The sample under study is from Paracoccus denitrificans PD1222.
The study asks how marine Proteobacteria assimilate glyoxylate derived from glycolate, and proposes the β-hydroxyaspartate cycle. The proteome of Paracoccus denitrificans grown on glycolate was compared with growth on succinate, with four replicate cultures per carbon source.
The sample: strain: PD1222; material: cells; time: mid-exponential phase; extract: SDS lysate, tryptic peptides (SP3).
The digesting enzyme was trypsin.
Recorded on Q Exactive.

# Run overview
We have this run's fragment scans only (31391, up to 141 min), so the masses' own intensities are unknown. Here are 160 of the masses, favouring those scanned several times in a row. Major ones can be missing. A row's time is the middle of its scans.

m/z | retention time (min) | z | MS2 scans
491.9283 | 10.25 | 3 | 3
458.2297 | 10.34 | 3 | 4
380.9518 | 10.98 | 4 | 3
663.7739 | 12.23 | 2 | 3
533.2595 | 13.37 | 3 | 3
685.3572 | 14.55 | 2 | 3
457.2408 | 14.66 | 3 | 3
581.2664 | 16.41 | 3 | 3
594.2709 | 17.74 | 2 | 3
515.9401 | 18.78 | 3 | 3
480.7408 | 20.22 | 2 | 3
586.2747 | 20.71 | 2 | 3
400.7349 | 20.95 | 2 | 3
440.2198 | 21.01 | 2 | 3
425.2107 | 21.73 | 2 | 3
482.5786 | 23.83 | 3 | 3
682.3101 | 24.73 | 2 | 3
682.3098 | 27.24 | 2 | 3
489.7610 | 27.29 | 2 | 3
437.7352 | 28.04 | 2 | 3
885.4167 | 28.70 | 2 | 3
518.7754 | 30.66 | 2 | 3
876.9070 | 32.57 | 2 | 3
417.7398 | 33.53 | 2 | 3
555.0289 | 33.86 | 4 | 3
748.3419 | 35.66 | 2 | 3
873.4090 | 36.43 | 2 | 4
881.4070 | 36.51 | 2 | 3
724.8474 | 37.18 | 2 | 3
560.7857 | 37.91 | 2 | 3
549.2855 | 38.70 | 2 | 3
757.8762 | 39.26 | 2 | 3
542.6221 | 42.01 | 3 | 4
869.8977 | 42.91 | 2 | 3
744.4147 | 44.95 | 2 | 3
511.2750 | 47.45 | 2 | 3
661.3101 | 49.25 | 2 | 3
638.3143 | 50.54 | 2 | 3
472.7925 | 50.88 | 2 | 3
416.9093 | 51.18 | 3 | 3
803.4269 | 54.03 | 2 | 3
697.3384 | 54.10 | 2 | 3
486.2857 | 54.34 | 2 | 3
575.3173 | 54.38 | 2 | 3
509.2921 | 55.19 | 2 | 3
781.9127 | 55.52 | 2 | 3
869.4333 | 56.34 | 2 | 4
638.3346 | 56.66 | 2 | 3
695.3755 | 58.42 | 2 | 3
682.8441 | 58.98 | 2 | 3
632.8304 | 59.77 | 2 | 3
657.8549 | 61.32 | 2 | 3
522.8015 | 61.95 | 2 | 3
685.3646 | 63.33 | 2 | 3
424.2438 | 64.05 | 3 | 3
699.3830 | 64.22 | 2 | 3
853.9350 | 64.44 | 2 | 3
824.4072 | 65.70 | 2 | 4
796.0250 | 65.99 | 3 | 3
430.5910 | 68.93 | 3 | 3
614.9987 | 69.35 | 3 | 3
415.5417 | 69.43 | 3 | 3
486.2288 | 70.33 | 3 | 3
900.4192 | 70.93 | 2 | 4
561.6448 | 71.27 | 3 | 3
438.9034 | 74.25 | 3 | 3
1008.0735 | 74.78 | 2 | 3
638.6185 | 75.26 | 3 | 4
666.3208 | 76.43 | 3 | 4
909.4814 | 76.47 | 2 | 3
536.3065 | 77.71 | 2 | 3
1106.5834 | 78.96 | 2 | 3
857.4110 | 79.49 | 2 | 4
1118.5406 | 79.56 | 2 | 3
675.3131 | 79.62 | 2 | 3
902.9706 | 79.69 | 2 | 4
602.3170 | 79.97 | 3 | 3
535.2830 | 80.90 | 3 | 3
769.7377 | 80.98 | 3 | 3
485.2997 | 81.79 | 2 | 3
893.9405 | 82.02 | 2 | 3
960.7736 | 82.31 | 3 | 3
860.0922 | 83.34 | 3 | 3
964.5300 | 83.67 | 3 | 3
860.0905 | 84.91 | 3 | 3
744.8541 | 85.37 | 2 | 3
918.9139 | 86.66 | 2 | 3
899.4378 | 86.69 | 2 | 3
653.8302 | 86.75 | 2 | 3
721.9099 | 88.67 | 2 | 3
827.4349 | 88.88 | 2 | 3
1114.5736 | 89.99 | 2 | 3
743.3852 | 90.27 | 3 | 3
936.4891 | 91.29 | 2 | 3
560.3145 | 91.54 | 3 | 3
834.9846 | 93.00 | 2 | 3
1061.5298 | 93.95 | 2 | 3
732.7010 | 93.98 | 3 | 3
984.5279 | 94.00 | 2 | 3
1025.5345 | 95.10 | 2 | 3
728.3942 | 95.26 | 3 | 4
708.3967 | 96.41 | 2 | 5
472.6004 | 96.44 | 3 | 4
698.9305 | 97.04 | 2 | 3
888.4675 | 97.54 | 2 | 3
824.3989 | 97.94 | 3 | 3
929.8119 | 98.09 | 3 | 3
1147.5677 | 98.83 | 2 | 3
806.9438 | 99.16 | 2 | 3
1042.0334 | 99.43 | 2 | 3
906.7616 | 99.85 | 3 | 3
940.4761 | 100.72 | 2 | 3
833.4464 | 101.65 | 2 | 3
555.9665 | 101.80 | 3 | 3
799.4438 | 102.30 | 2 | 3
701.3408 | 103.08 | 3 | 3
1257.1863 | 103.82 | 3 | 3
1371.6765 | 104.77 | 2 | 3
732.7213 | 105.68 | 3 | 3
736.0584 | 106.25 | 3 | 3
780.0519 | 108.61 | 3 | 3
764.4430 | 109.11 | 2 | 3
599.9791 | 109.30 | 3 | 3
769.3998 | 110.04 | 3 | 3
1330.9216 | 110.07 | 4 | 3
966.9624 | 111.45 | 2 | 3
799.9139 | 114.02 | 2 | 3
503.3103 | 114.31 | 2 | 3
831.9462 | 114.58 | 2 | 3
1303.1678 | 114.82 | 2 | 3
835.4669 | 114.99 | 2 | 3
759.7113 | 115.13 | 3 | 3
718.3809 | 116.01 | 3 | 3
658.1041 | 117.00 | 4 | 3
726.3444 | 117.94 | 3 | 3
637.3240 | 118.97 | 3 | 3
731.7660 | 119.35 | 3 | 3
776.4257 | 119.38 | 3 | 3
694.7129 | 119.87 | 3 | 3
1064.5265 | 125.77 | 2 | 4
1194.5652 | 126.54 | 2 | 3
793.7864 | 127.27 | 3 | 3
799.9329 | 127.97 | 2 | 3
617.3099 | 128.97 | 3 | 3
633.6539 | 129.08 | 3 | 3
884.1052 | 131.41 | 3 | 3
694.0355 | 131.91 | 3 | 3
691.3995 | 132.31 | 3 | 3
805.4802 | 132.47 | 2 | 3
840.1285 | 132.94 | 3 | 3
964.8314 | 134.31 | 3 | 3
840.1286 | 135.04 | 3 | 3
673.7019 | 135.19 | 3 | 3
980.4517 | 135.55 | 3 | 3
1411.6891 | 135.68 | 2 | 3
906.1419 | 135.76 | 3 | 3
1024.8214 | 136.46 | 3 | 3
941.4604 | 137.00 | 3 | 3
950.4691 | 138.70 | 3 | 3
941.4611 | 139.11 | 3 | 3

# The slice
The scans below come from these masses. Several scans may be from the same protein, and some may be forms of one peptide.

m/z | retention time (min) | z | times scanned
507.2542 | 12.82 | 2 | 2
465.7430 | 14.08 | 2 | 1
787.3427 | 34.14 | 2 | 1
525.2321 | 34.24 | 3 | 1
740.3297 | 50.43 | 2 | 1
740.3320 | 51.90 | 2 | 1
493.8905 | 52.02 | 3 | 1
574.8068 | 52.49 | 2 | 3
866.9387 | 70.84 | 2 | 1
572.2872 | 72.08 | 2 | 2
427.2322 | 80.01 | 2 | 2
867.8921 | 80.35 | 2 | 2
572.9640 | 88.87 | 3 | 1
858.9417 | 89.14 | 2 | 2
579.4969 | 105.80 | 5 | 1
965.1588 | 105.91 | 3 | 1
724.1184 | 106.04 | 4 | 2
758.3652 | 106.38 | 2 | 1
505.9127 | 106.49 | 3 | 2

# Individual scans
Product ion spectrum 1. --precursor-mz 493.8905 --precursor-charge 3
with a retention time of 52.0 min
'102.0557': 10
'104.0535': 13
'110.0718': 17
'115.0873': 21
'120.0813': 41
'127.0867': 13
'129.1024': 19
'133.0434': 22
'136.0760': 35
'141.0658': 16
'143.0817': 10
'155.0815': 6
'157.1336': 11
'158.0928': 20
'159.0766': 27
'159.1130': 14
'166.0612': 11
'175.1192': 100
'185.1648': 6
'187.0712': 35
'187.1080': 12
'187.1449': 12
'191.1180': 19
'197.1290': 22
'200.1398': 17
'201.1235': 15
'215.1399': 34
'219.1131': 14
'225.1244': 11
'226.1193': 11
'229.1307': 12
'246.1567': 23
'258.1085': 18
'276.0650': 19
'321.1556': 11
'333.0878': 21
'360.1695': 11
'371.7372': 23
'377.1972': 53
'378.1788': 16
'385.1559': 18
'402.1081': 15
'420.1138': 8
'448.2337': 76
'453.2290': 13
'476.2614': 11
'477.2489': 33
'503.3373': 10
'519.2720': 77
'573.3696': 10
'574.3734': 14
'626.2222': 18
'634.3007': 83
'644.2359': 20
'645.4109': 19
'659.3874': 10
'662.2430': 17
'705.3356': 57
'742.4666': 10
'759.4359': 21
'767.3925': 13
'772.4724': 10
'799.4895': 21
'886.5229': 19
Matched peaks:
175.1192,y1 +R
246.1567,y2 +A
377.1972,y3 +M
448.2337,y4 +A
519.2720,y5 +A
634.3007,y6 +D
705.3356,y7 +A
453.2290,y9++ +SI
662.2430,b6
158.0928,y1-NH3
229.1307,y2-NH3
360.1695,y3-NH3
225.1244,b2-H2O
385.1559,b3-H2O
644.2359,b6-H2O
102.0557,a1
215.1399,a2
115.0873,int(AA-CO)
143.0817,int(AA)
159.0766,int(AD-CO)
187.0712,int(AD)
201.1235,int(SI)
258.1085,int(ADA)
276.0650,int(C[Carbamidomethyl]D)
333.0878,int(C[Carbamidomethyl]DG)
104.0535,imm. M
133.0434,imm. C(cam)
Best match: ELC[Carbamidomethyl]DGSIADAAMAR [near certain, 99%]

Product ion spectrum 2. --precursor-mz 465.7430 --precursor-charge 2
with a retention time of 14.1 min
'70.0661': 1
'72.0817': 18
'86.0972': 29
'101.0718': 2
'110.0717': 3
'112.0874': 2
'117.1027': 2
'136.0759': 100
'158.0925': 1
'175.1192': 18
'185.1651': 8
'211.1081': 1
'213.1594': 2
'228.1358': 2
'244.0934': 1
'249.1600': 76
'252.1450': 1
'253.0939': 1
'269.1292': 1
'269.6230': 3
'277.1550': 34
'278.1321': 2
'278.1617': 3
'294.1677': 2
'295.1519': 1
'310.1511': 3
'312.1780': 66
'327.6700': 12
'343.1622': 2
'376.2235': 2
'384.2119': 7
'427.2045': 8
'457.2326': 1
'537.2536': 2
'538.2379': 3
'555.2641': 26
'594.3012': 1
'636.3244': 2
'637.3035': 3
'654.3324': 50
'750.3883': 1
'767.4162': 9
Matched peaks:
175.1192,y1 +R
312.1780,y2 +H
427.2045,y3 +D
555.2641,y4 +Q
278.1321,y4++
654.3324,y5 +V
327.6700,y5++
767.4162,y6 +L
384.2119,y6++
277.1550,b2 +YL
376.2235,b3 +V
158.0925,y1-NH3
294.1677,y2-H2O
295.1519,y2-NH3
537.2536,y4-H2O
538.2379,y4-NH3
269.1292,y4-H2O++
269.6230,y4-NH3++
636.3244,y5-H2O
637.3035,y5-NH3
750.3883,y6-NH3
249.1600,a2
457.2326,prec-NH3++
185.1651,int(LV-CO)
213.1594,int(LV)
228.1358,int(VQ)
244.0934,int(QD)
253.0939,int(DH)
343.1622,int(VQD)
72.0817,imm. V
86.0972,imm. L/I
101.0718,imm. Q
110.0717,imm. H
112.0874,imm. R-NH3
136.0759,imm. Y
Best match: YLVQDHR [near certain, 99%]

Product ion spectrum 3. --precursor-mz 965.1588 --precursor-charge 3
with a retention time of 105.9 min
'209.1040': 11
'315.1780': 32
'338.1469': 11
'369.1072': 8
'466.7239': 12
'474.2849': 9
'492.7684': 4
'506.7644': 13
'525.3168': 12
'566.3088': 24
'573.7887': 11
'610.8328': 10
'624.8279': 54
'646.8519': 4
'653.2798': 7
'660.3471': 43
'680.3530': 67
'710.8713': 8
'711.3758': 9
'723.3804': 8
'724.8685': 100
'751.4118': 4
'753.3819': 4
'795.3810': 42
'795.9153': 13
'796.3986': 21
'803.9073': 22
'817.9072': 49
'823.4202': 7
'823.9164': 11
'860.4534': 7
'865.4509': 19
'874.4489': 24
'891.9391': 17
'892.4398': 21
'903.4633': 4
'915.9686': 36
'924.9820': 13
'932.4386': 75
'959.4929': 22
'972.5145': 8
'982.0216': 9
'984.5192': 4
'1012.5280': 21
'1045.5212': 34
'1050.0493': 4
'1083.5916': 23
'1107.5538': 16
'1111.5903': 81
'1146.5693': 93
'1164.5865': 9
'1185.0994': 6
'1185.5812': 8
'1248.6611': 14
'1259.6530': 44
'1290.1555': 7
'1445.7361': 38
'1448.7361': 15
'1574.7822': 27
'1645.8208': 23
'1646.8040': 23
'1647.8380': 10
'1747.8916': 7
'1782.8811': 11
Matched peaks:
566.3088,y4
680.3530,y5 +N
795.3810,y6 +D
932.4386,y7 +H
466.7239,y7++
1045.5212,y8 +L
1146.5693,y9 +T
573.7887,y9++
1259.6530,y10 +I
1445.7361,y11 +W
723.3804,y11++
1574.7822,y12 +E
1645.8208,y13 +A
823.4202,y13++
1782.8811,y14 +H
891.9391,y14++
1290.1555,y21++
315.1780,b3 +ASR
525.3168,b5 +PL
751.4118,b7 +PE
865.4509,b8 +N
1012.5280,b9 +F
506.7644,b9++
1111.5903,b10 +V
1248.6611,b11 +H
624.8279,b11++
660.3471,b12++ +A
1448.7361,b13 +E
724.8685,b13++
817.9072,b14++ +W
1747.8916,b15 +I
874.4489,b15++
924.9820,b16++ +T
1050.0493,b18++ +LH
1107.5538,b19++ +D
1164.5865,b20++ +N
915.9686,b16-H2O++
972.5145,b17-H2O++
1083.5916,a10
959.4929,prec-NH3+++
209.1040,int(HA)
338.1469,int(HAE)
823.9164,y13++ isotope
892.4398,y14++ isotope
Best match: ASRPLPENFVHAEWITLHDNPFFR [near certain, 99%]

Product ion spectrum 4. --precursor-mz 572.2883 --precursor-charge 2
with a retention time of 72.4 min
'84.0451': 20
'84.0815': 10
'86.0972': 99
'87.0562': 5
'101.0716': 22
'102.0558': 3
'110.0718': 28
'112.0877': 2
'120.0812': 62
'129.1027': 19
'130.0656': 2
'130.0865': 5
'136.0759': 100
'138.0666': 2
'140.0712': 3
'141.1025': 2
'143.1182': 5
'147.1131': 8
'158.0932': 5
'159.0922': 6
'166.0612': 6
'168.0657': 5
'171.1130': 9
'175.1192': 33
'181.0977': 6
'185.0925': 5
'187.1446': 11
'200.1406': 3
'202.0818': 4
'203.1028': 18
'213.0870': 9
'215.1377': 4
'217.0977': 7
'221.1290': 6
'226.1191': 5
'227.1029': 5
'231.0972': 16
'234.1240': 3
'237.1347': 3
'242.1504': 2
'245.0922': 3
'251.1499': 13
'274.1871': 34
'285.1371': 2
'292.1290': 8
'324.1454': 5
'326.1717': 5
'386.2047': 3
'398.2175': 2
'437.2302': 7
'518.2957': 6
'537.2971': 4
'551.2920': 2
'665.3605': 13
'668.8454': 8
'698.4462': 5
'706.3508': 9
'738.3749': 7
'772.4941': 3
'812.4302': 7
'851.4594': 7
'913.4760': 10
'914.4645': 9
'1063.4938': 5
Matched peaks:
175.1192,y1 +R
518.2957,y4 +ETL
665.3605,y5 +F
812.4302,y6 +F
913.4760,y7 +T
231.0972,b2 +TE
158.0932,y1-NH3
213.0870,b2-H2O
203.1028,a2
84.0451,imm. E-H2O
86.0972,imm. L/I
102.0558,imm. E
112.0877,imm. R-NH3
120.0812,imm. F
Best match: TETFFETLR [near certain, 99%]

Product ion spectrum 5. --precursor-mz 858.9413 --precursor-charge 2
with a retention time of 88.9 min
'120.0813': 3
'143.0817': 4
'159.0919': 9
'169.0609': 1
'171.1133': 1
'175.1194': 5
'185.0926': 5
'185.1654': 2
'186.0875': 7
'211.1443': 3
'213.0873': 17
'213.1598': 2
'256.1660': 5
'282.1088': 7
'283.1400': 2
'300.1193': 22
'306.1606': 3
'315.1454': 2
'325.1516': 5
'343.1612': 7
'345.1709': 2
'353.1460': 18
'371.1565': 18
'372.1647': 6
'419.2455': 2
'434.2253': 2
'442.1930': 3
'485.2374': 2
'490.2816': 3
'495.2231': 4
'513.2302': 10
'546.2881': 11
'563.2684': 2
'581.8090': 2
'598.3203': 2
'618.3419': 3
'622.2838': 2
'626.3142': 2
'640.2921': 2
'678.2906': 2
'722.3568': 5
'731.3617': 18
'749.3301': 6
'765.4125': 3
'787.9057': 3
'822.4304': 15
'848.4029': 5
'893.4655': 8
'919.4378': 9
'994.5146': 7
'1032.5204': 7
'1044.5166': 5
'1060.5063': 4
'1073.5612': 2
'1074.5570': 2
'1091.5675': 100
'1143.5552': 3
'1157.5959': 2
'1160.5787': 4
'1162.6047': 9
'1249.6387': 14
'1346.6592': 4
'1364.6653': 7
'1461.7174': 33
Matched peaks:
175.1194,y1 +R
306.1606,y2 +M
419.2455,y3 +L
490.2816,y4 +A
618.3419,y5 +Q
765.4125,y6 +F
822.4304,y7 +G
893.4655,y8 +A
994.5146,y9 +T
1091.5675,y10 +P
546.2881,y10++
1162.6047,y11 +A
581.8090,y11++
1249.6387,y12 +S
1364.6653,y13 +D
1461.7174,y14 +P
731.3617,y14++
787.9057,y15++ +I
143.0817,b2 +AA
256.1660,b3 +I
626.3142,b7
1073.5612,y10-H2O
1346.6592,y13-H2O
722.3568,y14-H2O++
598.3203,a7
185.0926,int(PD-CO)
211.1443,int(IP)
213.0873,int(PD)
282.1088,int(PDS-H2O)
300.1193,int(PDS)
371.1565,int(PDSA)
120.0813,imm. F
1074.5570,y10-H2O isotope
Best match: AAIPDSAPTAGFQALMR [near certain, 99%]
Likely also present: GQWWQLAVADEDTAK [z=2] - b2 186.0875, b3 372.1647, y4 434.2253, y5 563.2684, y6 678.2906, y7 749.3301, y8 848.4029, y9 919.4378, y10 1032.5204, y11 1160.5787

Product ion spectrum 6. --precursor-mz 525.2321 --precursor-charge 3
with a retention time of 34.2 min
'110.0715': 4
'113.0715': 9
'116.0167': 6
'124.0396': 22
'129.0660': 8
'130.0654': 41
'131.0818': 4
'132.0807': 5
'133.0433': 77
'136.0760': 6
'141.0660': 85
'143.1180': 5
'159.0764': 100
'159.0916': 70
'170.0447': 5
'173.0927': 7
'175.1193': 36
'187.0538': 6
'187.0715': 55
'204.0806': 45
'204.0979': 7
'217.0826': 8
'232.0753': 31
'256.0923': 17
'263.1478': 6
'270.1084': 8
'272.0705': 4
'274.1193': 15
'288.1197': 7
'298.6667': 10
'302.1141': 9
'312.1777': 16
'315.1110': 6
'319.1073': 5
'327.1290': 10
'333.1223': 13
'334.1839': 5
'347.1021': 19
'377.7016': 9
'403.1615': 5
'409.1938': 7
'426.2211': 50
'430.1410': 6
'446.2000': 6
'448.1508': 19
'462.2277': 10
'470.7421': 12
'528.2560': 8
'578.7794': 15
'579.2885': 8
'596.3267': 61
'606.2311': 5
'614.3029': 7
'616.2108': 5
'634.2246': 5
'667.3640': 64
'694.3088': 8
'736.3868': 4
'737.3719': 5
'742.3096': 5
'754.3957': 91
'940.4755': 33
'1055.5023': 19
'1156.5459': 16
Matched peaks:
175.1193,y1 +R
312.1777,y2 +H
426.2211,y3 +N
263.1478,y4++ +V
596.3267,y5 +A
298.6667,y5++
667.3640,y6 +A
334.1839,y6++
754.3957,y7 +S
377.7016,y7++
940.4755,y8 +W
470.7421,y8++
1055.5023,y9 +D
528.2560,y9++
1156.5459,y10 +T
578.7794,y10++
614.3029,y11++ +A
694.3088,y12++ +C[Carbamidomethyl]
187.0715,b2 +GE
347.1021,b3 +C[Carbamidomethyl]
409.1938,y3-NH3
736.3868,y7-H2O
737.3719,y7-NH3
462.2277,y8-NH3++
159.0764,a2
319.1073,a3
173.0927,int(AT)
204.0806,int(C[Carbamidomethyl]A-CO)
217.0826,int(TD)
232.0753,int(C[Carbamidomethyl]A)
270.1084,int(ATD-H2O)
274.1193,int(WS)
288.1197,int(ATD)
302.1141,int(DW)
315.1110,int(C[Carbamidomethyl]AT-H2O)
333.1223,int(C[Carbamidomethyl]AT)
403.1615,int(TDW)
448.1508,int(C[Carbamidomethyl]ATD)
110.0715,imm. H
133.0433,imm. C(cam)
159.0916,imm. W
Best match: GEC[Carbamidomethyl]ATDWSAAVNHR [near certain, 99%]

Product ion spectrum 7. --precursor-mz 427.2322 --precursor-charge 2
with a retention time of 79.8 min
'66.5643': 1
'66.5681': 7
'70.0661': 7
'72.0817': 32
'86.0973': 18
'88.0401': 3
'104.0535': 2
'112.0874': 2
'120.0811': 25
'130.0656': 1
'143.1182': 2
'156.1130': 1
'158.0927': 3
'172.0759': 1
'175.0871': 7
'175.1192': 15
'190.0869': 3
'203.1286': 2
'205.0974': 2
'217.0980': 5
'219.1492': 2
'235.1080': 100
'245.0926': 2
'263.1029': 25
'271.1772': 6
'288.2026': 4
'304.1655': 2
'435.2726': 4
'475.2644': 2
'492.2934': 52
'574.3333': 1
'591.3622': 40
Matched peaks:
175.1192,y1 +R
288.2026,y2 +L
435.2726,y3 +F
492.2934,y4 +G
591.3622,y5 +V
263.1029,b2 +DF
158.0927,y1-NH3
271.1772,y2-NH3
475.2644,y4-NH3
574.3333,y5-NH3
245.0926,b2-H2O
88.0401,a1
235.1080,a2
205.0974,int(GF)
304.1655,int(FVG)
72.0817,imm. V
86.0973,imm. L/I
112.0874,imm. R-NH3
120.0811,imm. F
Best match: DFVGFLR [near certain, 99%]

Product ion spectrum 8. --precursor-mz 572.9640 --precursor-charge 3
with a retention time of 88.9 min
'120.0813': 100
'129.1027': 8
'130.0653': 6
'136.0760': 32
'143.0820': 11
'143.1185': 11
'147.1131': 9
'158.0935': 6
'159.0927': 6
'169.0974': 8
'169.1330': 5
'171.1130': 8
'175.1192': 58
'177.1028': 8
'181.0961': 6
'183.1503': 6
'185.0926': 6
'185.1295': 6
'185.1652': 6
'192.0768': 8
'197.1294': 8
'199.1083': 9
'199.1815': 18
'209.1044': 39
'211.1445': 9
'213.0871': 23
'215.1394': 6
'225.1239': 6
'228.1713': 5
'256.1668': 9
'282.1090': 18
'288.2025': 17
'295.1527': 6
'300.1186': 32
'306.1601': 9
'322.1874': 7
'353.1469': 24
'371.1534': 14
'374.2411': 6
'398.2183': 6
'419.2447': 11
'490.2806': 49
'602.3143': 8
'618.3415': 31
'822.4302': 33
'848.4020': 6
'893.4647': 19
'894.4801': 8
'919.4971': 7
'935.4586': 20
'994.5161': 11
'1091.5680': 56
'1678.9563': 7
Same neutral mass as scan 5, in a different charge state and at about the same time. The peaks in common include that scan's y2, y3, y4, y5, y7, y8, y9 and y10.
Matched peaks:
175.1192,y1 +R
306.1601,y2 +M
419.2447,y3 +L
490.2806,y4 +A
618.3415,y5 +Q
822.4302,y7 +GF
893.4647,y8 +A
994.5161,y9 +T
1091.5680,y10 +P
143.0820,b2 +AA
256.1668,b3 +I
158.0935,y1-NH3
228.1713,a3
169.0974,int(AP)
171.1130,int(PT-CO)
181.0961,int(PT-H2O)
183.1503,int(IP-CO)
185.0926,int(PD-CO)
185.1295,int(AI)
199.1083,int(PT)
211.1445,int(IP)
213.0871,int(PD)
282.1090,int(PDS-H2O)
300.1186,int(PDS)
120.0813,imm. F
Best match: AAIPDSAPTAGFQALMR [near certain, 99%]

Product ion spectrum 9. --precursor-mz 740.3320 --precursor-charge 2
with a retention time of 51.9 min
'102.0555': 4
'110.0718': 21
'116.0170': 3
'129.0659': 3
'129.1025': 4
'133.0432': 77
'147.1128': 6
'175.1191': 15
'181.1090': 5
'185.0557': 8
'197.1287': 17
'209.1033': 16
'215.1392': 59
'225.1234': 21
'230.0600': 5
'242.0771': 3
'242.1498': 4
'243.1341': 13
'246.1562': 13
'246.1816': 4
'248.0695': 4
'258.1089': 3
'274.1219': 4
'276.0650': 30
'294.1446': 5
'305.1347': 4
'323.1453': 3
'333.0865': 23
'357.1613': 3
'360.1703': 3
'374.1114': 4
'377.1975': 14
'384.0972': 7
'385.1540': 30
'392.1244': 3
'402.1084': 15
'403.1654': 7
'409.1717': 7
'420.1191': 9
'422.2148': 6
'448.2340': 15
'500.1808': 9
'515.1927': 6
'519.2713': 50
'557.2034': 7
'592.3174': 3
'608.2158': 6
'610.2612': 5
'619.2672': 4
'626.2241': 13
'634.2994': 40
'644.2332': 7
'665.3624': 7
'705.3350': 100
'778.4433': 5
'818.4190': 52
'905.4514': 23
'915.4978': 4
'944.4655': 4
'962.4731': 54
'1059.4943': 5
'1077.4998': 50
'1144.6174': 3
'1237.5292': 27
The same neutral mass as scan 1, at another charge and at about the same time. The peaks in common include that scan's y1, y2, y3, y4, y5, y6 and y7.
Matched peaks:
175.1191,y1 +R
246.1562,y2 +A
377.1975,y3 +M
448.2340,y4 +A
519.2713,y5 +A
634.2994,y6 +D
705.3350,y7 +A
818.4190,y8 +I
905.4514,y9 +S
962.4731,y10 +G
1077.4998,y11 +D
1237.5292,y12 +C[Carbamidomethyl]
619.2672,y12++
243.1341,b2 +EL
403.1654,b3 +C[Carbamidomethyl]
360.1703,y3-NH3
944.4655,y10-H2O
1059.4943,y11-H2O
610.2612,y12-H2O++
225.1234,b2-H2O
385.1540,b3-H2O
500.1808,b4-H2O
557.2034,b5-H2O
644.2332,b6-H2O
102.0555,a1
215.1392,a2
248.0695,int(C[Carbamidomethyl]D-CO)
258.1089,int(ADA)
274.1219,int(LC[Carbamidomethyl])
276.0650,int(C[Carbamidomethyl]D)
333.0865,int(C[Carbamidomethyl]DG)
420.1191,int(C[Carbamidomethyl]DGS)
133.0432,imm. C(cam)
Best match: ELC[Carbamidomethyl]DGSIADAAMAR [near certain, 99%]
Likely also present: HANVVAGEAGGITQHIGAYQVK [z=3] - y1 147.1128, b2 209.1033, y2 246.1816, b3 323.1453, b4 422.2148, b6 592.3174, y6 665.3624, y7 778.4433, y10 1144.6174

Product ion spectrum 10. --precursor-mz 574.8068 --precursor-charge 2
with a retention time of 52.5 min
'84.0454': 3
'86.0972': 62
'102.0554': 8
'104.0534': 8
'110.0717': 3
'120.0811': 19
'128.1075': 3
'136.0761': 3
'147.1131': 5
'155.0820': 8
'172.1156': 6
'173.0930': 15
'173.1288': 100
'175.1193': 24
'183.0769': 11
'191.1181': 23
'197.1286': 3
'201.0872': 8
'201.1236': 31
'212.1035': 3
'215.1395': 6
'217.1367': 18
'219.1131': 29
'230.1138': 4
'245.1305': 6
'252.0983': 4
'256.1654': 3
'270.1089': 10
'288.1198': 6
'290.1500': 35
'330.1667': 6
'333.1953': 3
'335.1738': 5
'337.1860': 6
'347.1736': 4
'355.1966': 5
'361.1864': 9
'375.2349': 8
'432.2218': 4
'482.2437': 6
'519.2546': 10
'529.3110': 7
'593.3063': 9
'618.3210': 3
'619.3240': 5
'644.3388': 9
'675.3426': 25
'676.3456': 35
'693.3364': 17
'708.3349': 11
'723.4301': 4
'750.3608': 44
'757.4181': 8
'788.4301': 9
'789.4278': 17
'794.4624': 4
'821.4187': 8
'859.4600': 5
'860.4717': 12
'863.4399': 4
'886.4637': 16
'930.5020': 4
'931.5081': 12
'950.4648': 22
Matched peaks:
175.1193,y1 +R
432.2218,y4 +AAD
519.2546,y5 +S
618.3210,y6 +V
675.3426,y7 +G
930.5020,y10 +AAL
219.1131,b2 +AF
290.1500,b3 +A
361.1864,b4 +A
788.4301,b9
859.4600,b10 +A
191.1181,a2
333.1953,a4
212.1035,int(SAA-H2O)
230.1138,int(SAA)
256.1654,int(AAL)
86.0972,imm. L/I
120.0811,imm. F
Best match: AFAALGVSAADR [near certain, 99%]

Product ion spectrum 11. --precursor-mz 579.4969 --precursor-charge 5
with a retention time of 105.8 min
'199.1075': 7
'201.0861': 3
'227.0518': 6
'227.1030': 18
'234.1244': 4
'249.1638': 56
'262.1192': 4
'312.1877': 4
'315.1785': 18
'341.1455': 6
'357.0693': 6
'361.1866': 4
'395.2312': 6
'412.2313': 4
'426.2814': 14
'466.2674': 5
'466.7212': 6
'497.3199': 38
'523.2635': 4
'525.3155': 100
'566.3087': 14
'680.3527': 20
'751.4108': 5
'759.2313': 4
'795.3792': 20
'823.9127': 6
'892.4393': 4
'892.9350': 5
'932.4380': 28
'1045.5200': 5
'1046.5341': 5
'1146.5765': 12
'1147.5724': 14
The same neutral mass as scan 3, in a different charge state and at about the same time. The peaks in common include that scan's b7, y4, y5, y6, y7, y7++, y8 and y9.
Matched peaks:
566.3087,y4
680.3527,y5 +N
795.3792,y6 +D
932.4380,y7 +H
466.7212,y7++
1045.5200,y8 +L
523.2635,y8++
1146.5765,y9 +T
315.1785,b3 +ASR
412.2313,b4 +P
525.3155,b5 +L
751.4108,b7 +PE
497.3199,a5
199.1075,int(PE-CO)
201.0861,int(AE)
227.1030,int(PE)
234.1244,int(NF-CO)
262.1192,int(NF)
341.1455,int(PEN)
361.1866,int(NFV)
1147.5724,y9 isotope
Best match: ASRPLPENFVHAEWITLHDNPFFR [very likely, 90%]

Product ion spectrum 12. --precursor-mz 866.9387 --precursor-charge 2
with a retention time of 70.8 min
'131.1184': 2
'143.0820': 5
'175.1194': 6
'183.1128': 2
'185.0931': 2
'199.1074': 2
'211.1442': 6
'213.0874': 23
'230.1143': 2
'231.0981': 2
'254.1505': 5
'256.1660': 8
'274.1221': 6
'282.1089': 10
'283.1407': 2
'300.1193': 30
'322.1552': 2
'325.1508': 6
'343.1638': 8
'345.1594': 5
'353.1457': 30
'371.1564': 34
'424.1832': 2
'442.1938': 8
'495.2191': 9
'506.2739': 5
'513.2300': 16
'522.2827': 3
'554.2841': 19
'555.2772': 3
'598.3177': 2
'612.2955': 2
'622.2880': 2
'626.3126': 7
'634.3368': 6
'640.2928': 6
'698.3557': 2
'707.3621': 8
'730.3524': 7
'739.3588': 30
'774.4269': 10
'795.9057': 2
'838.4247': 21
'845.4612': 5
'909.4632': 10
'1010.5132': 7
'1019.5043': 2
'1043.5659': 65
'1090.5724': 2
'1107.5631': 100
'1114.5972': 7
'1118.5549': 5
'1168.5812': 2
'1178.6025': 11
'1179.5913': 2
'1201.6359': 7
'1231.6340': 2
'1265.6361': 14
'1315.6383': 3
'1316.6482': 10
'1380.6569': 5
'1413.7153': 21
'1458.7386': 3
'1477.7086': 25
Compared with scan 8, this peptide measures about 15.99 Da heavier. Shared peaks include that scan's b2, b3 and y1. Shifted by that mass: scan 8's y2 to 322.1552, y4 to 506.2739, y5 to 634.3368, y7 to 838.4247, y8 to 909.4632.
Matched peaks:
175.1194,y1 +R
322.1552,y2 +M[Oxidation]
506.2739,y4 +AL
634.3368,y5 +Q
838.4247,y7 +GF
909.4632,y8 +A
1010.5132,y9 +T
1107.5631,y10 +P
554.2841,y10++
1178.6025,y11 +A
1265.6361,y12 +S
1380.6569,y13 +D
1477.7086,y14 +P
739.3588,y14++
795.9057,y15++ +I
143.0820,b2 +AA
256.1660,b3 +I
555.2772,b6 +PDS
626.3126,b7 +A
774.4269,y7-CH4SO
845.4612,y8-CH4SO
1043.5659,y10-CH4SO
522.2827,y10-CH4SO++
1114.5972,y11-CH4SO
1201.6359,y12-CH4SO
1413.7153,y14-CH4SO
707.3621,y14-CH4SO++
730.3524,y14-H2O++
598.3177,a7
185.0931,int(PD-CO)
199.1074,int(PT)
211.1442,int(IP)
213.0874,int(PD)
230.1143,int(TAG)
282.1089,int(PDS-H2O)
300.1193,int(PDS)
371.1564,int(PDSA)
Best match: AAIPDSAPTAGFQALM[Oxidation]R [near certain, 99%]

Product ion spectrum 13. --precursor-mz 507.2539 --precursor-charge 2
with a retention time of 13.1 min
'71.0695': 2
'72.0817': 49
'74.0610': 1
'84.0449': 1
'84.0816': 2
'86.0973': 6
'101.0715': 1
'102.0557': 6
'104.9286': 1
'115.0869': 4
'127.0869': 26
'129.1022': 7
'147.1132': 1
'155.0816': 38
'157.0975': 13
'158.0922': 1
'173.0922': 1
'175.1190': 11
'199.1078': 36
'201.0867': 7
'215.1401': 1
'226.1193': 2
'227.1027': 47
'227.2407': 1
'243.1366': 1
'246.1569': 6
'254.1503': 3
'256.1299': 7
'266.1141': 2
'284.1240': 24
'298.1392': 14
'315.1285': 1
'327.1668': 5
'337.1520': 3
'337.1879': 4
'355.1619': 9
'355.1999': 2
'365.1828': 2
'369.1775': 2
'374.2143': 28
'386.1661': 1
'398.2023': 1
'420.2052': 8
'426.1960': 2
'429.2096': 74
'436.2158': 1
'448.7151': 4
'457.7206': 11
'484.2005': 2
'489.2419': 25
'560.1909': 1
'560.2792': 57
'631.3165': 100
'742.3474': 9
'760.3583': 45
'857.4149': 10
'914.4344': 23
Matched peaks:
175.1190,y1 +R
246.1569,y2 +A
374.2143,y3 +Q
489.2419,y4 +D
560.2792,y5 +A
631.3165,y6 +A
760.3583,y7 +E
857.4149,y8 +P
429.2096,y8++
914.4344,y9 +G
457.7206,y9++
157.0975,b2 +VG
254.1503,b3 +P
158.0922,y1-NH3
742.3474,y7-H2O
420.2052,y8-H2O++
448.7151,y9-H2O++
365.1828,b4-H2O
436.2158,b5-H2O
129.1022,a2
127.0869,int(GP-CO)
155.0816,int(GP)
173.0922,int(EA-CO)
199.1078,int(PE-CO)
201.0867,int(EA)
227.1027,int(PE)
266.1141,int(GPE-H2O)
284.1240,int(GPE)
298.1392,int(PEA)
315.1285,int(ADQ)
355.1619,int(GPEA)
369.1775,int(PEAA)
386.1661,int(AADQ)
484.2005,int(PEAAD)
72.0817,imm. V
84.0449,imm. E-H2O
101.0715,imm. Q
102.0557,imm. E
Best match: VGPEAADQAR [near certain, 99%]

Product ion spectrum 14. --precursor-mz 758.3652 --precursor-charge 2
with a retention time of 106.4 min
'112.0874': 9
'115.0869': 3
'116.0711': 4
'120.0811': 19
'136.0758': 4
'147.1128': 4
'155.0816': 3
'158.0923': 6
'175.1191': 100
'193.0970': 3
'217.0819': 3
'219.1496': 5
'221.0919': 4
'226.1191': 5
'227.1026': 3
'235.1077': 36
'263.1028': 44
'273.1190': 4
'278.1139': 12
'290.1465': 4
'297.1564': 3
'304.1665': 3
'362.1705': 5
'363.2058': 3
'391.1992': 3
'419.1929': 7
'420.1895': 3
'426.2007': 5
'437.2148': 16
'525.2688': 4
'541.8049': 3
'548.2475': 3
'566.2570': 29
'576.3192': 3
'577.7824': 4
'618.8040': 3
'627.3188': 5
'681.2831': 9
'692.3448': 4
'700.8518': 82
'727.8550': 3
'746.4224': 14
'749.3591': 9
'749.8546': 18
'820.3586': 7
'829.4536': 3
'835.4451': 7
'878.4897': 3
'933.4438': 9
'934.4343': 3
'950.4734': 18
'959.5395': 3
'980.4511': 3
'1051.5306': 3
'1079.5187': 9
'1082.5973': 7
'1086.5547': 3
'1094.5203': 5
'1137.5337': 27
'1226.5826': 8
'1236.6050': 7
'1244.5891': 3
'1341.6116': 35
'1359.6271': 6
Matched peaks:
175.1191,y1 +R
290.1465,y2 +D
437.2148,y3 +F
681.2831,y5 +DE
577.7824,y9++
627.3188,y10++ +V
700.8518,y11++ +F
263.1028,b2 +DF
362.1705,b3 +V
419.1929,b4 +G
566.2570,b5 +F
835.4451,b7 +LR
950.4734,b8 +D
1079.5187,b9 +E
1226.5826,b10 +F
1341.6116,b11 +D
158.0923,y1-NH3
273.1190,y2-NH3
420.1895,y3-NH3
820.3586,y6-NH3
1137.5337,y9-NH3
1236.6050,y10-NH3
618.8040,y10-NH3++
692.3448,y11-NH3++
548.2475,b5-H2O
933.4438,b8-NH3
235.1077,a2
391.1992,a4
749.3591,prec-H2O++
749.8546,prec-NH3++
304.1665,int(FVG)
112.0874,imm. R-NH3
120.0811,imm. F
Best match: DFVGFLRDEFDR [near certain, 99%]

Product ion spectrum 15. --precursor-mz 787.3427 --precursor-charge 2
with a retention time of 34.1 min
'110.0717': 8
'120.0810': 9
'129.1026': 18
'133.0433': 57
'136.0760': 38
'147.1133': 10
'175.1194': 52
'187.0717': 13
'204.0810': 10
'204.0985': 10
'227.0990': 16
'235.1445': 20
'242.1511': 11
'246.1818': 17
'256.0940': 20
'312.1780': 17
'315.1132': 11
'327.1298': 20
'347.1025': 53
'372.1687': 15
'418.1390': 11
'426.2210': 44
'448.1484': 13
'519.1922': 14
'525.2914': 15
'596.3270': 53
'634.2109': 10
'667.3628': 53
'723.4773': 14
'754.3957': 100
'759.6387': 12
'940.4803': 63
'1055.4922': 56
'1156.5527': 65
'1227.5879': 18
Same neutral mass as scan 6, at another charge and at about the same time. Recurring here: that scan's y1, y2, y3, y5, y6, y7, y8 and y10.
Matched peaks:
175.1194,y1 +R
312.1780,y2 +H
426.2210,y3 +N
525.2914,y4 +V
596.3270,y5 +A
667.3628,y6 +A
754.3957,y7 +S
940.4803,y8 +W
1156.5527,y10 +TD
1227.5879,y11 +A
187.0717,b2 +GE
347.1025,b3 +C[Carbamidomethyl]
418.1390,b4 +A
519.1922,b5 +T
634.2109,b6 +D
242.1511,int(AAV)
448.1484,int(C[Carbamidomethyl]ATD)
110.0717,imm. H
133.0433,imm. C(cam)
Best match: GEC[Carbamidomethyl]ATDWSAAVNHR [near certain, 99%]

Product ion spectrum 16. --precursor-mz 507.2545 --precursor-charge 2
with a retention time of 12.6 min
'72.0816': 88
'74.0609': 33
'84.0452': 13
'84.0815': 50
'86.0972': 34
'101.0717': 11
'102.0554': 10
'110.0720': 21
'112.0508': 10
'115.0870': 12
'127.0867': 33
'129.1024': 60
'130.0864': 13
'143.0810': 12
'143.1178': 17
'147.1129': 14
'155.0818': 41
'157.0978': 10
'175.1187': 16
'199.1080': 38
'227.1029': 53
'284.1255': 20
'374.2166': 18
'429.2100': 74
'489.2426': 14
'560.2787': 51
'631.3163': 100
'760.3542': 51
The same precursor as scan 13. Recurring here: scan 13's b2, y1, y3, y4, y5, y6, y7 and y8++.
Matched peaks:
175.1187,y1 +R
374.2166,y3 +QA
489.2426,y4 +D
560.2787,y5 +A
631.3163,y6 +A
760.3542,y7 +E
429.2100,y8++ +P
157.0978,b2 +VG
129.1024,a2
115.0870,int(AA-CO)
127.0867,int(GP-CO)
143.0810,int(AA)
155.0818,int(GP)
199.1080,int(PE-CO)
227.1029,int(PE)
284.1255,int(GPE)
72.0816,imm. V
84.0452,imm. E-H2O
101.0717,imm. Q
102.0554,imm. E
Best match: VGPEAADQAR [near certain, 99%]

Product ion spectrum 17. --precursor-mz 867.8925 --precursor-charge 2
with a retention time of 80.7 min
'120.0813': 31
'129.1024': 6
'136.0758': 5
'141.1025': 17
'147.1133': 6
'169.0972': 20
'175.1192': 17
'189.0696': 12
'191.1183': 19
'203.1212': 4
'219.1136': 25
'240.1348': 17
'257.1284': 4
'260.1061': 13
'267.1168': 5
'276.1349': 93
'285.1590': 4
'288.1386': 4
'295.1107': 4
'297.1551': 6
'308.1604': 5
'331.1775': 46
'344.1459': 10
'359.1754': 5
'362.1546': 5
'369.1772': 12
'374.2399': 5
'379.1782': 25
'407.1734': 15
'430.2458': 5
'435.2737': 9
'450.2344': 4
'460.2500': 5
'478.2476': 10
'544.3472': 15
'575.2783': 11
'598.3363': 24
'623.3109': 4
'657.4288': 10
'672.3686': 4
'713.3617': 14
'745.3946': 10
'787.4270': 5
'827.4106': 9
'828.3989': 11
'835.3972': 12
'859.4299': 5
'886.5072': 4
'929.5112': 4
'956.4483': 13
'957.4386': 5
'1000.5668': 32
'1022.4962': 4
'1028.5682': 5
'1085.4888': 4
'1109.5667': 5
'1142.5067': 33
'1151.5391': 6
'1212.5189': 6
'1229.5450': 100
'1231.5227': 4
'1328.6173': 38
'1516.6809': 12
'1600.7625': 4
Matched peaks:
175.1192,y1 +R
435.2737,y3 +FL
598.3363,y4 +Y
713.3617,y5 +D
827.4106,y6 +N
956.4483,y7 +E
1085.4888,y8 +E
1142.5067,y9 +G
1229.5450,y10 +S
1328.6173,y11 +V
1516.6809,y13 +GM
219.1136,b2 +FA
276.1349,b3 +G
407.1734,b4 +M
1212.5189,y10-NH3
191.1183,a2
379.1782,a4
189.0696,int(GM)
260.1061,int(AGM)
288.1386,int(GMV)
359.1754,int(AGMV)
120.0813,imm. F
136.0758,imm. Y
Best match: FAGMVSGEENDYFLR [near certain, 99%]

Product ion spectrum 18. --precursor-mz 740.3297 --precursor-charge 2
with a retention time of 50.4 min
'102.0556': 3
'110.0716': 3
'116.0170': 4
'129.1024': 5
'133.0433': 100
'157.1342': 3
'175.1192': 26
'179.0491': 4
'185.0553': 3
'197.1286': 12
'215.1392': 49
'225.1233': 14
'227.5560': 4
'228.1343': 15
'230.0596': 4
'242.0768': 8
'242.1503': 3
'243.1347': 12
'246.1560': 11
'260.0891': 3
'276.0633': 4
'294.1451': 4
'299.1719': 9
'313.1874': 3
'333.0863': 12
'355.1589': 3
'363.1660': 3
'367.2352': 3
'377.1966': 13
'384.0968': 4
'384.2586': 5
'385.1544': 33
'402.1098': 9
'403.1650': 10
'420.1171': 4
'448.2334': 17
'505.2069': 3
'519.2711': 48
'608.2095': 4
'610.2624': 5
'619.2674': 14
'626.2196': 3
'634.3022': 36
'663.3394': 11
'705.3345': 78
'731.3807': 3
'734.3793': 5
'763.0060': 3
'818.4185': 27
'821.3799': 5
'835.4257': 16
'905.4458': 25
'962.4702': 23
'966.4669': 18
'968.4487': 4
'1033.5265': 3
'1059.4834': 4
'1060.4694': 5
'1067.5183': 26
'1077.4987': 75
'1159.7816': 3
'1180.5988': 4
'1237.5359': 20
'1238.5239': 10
The same precursor as scan 9. Recurring here: scan 9's y6, y7, y8, y9, y10, y11, y12 and y12++.
Matched peaks:
175.1192,y1 +R
246.1560,y2 +A
377.1966,y3 +M
448.2334,y4 +A
519.2711,y5 +A
634.3022,y6 +D
705.3345,y7 +A
818.4185,y8 +I
905.4458,y9 +S
962.4702,y10 +G
1077.4987,y11 +D
1237.5359,y12 +C[Carbamidomethyl]
619.2674,y12++
243.1347,b2 +EL
403.1650,b3 +C[Carbamidomethyl]
1059.4834,y11-H2O
1060.4694,y11-NH3
610.2624,y12-H2O++
225.1233,b2-H2O
385.1544,b3-H2O
102.0556,a1
215.1392,a2
242.0768,int(DGS-H2O)
260.0891,int(DGS)
276.0633,int(C[Carbamidomethyl]D)
333.0863,int(C[Carbamidomethyl]DG)
420.1171,int(C[Carbamidomethyl]DGS)
133.0433,imm. C(cam)
Best match: ELC[Carbamidomethyl]DGSIADAAMAR [near certain, 99%]

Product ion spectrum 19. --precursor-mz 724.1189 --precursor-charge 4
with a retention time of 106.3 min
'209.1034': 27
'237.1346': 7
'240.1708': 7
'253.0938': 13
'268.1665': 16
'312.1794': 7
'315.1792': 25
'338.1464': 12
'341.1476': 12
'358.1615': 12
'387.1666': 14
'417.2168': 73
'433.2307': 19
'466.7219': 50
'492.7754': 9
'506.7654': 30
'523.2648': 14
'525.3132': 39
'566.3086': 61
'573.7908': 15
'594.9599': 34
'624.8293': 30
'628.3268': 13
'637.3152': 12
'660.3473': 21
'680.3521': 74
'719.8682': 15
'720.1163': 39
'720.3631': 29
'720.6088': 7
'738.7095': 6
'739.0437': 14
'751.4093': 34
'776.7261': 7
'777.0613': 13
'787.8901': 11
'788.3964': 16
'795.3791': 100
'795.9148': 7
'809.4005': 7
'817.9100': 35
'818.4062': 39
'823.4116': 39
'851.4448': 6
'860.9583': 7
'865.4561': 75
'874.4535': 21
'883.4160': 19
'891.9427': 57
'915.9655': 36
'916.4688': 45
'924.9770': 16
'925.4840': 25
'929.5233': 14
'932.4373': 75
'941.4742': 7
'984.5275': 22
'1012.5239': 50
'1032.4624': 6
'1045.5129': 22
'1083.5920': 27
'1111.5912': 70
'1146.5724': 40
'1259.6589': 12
Same neutral mass as scan 11, in a different charge state. Recurring here: that scan's y4, y5, y6, y7, y7++, y8, y8++ and y9.
Matched peaks:
566.3086,y4
680.3521,y5 +N
795.3791,y6 +D
932.4373,y7 +H
466.7219,y7++
1045.5129,y8 +L
523.2648,y8++
1146.5724,y9 +T
573.7908,y9++
1259.6589,y10 +I
787.8901,y12++ +EW
823.4116,y13++ +A
891.9427,y14++ +H
594.9599,y14+++
941.4742,y15++ +V
315.1792,b3 +ASR
525.3132,b5 +PL
751.4093,b7 +PE
865.4561,b8 +N
433.2307,b8++
1012.5239,b9 +F
506.7654,b9++
1111.5912,b10 +V
624.8293,b11++ +H
660.3473,b12++ +A
817.9100,b14++ +EW
874.4535,b15++ +I
924.9770,b16++ +T
738.7095,b19+++ +LHD
776.7261,b20+++ +N
809.4005,b14-NH3++
915.9655,b16-H2O++
916.4688,b16-NH3++
984.5275,a9
1083.5920,a10
719.8682,prec-NH3++++
209.1034,int(HA)
237.1346,int(VH)
253.0938,int(HD)
338.1464,int(HAE)
341.1476,int(PEN)
387.1666,int(AEW)
720.1163,prec-NH3++++ isotope
720.3631,prec-NH3++++ 2nd isotope
720.6088,prec-NH3++++ 3rd isotope
739.0437,b19+++ isotope
777.0613,b20+++ isotope
788.3964,y12++ isotope
818.4062,b14++ isotope
925.4840,b16++ isotope
Best match: ASRPLPENFVHAEWITLHDNPFFR [near certain, 99%]

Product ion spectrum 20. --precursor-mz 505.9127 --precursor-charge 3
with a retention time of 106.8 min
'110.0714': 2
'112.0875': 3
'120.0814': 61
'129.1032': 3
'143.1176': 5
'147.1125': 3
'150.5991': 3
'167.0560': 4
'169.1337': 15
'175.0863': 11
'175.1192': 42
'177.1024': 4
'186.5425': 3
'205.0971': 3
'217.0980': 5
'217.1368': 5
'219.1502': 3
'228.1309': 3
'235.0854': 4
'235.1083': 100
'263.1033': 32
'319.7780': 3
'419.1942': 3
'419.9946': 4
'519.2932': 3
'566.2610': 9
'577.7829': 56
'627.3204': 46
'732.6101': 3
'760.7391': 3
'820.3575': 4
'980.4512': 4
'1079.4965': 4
Same neutral mass as scan 14, in a different charge state and at about the same time. Recurring here: scan 14's b2, b4, b5, y1, y9++ and y10++.
Matched peaks:
175.1192,y1 +R
577.7829,y9++
627.3204,y10++ +V
263.1033,b2 +DF
419.1942,b4 +VG
566.2610,b5 +F
820.3575,y6-NH3
235.1083,a2
177.1024,int(GF-CO)
205.0971,int(GF)
112.0875,imm. R-NH3
120.0814,imm. F
Best match: DFVGFLRDEFDR [near certain, 99%]

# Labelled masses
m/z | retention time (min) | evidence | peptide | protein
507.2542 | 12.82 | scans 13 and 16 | VGPEAADQAR | Aminopyrimidine aminohydrolase (A1B896)
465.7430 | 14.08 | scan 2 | YLVQDHR | Aminopyrimidine aminohydrolase (A1B896)
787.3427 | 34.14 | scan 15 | GEC[Carbamidomethyl]ATDWSAAVNHR | Aminopyrimidine aminohydrolase (A1B896)
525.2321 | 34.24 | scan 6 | GEC[Carbamidomethyl]ATDWSAAVNHR | Aminopyrimidine aminohydrolase (A1B896)
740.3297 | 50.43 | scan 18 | ELC[Carbamidomethyl]DGSIADAAMAR | Aminopyrimidine aminohydrolase (A1B896)
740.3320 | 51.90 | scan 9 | ELC[Carbamidomethyl]DGSIADAAMAR | Aminopyrimidine aminohydrolase (A1B896)
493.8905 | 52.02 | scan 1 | ELC[Carbamidomethyl]DGSIADAAMAR | Aminopyrimidine aminohydrolase (A1B896)
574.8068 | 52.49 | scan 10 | AFAALGVSAADR | Aminopyrimidine aminohydrolase (A1B896)
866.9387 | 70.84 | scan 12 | AAIPDSAPTAGFQALM[Oxidation]R | Aminopyrimidine aminohydrolase (A1B896)
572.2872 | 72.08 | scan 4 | TETFFETLR | Aminopyrimidine aminohydrolase (A1B896)
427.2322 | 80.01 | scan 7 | DFVGFLR | Aminopyrimidine aminohydrolase (A1B896)
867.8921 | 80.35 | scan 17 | FAGMVSGEENDYFLR | Aminopyrimidine aminohydrolase (A1B896)
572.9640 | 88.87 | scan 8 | AAIPDSAPTAGFQALMR | Aminopyrimidine aminohydrolase (A1B896)
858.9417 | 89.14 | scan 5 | AAIPDSAPTAGFQALMR | Aminopyrimidine aminohydrolase (A1B896)
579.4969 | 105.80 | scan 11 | ASRPLPENFVHAEWITLHDNPFFR | Aminopyrimidine aminohydrolase (A1B896)
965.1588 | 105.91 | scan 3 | ASRPLPENFVHAEWITLHDNPFFR | Aminopyrimidine aminohydrolase (A1B896)
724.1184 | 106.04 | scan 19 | ASRPLPENFVHAEWITLHDNPFFR | Aminopyrimidine aminohydrolase (A1B896)
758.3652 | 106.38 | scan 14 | DFVGFLRDEFDR | Aminopyrimidine aminohydrolase (A1B896)
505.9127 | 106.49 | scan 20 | DFVGFLRDEFDR | Aminopyrimidine aminohydrolase (A1B896)

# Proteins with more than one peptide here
- Scans 1, 2, 3, 4, 5, 6, 7, 8, 9, 10, 11, 12, 13, 14, 15, 16, 17, 18, 19 and 20: 11 peptides of Aminopyrimidine aminohydrolase (Pden_3673, A1B896). These scans cover residues 2-24, 28-48, 76-119 and 148-193 of its 213 residues.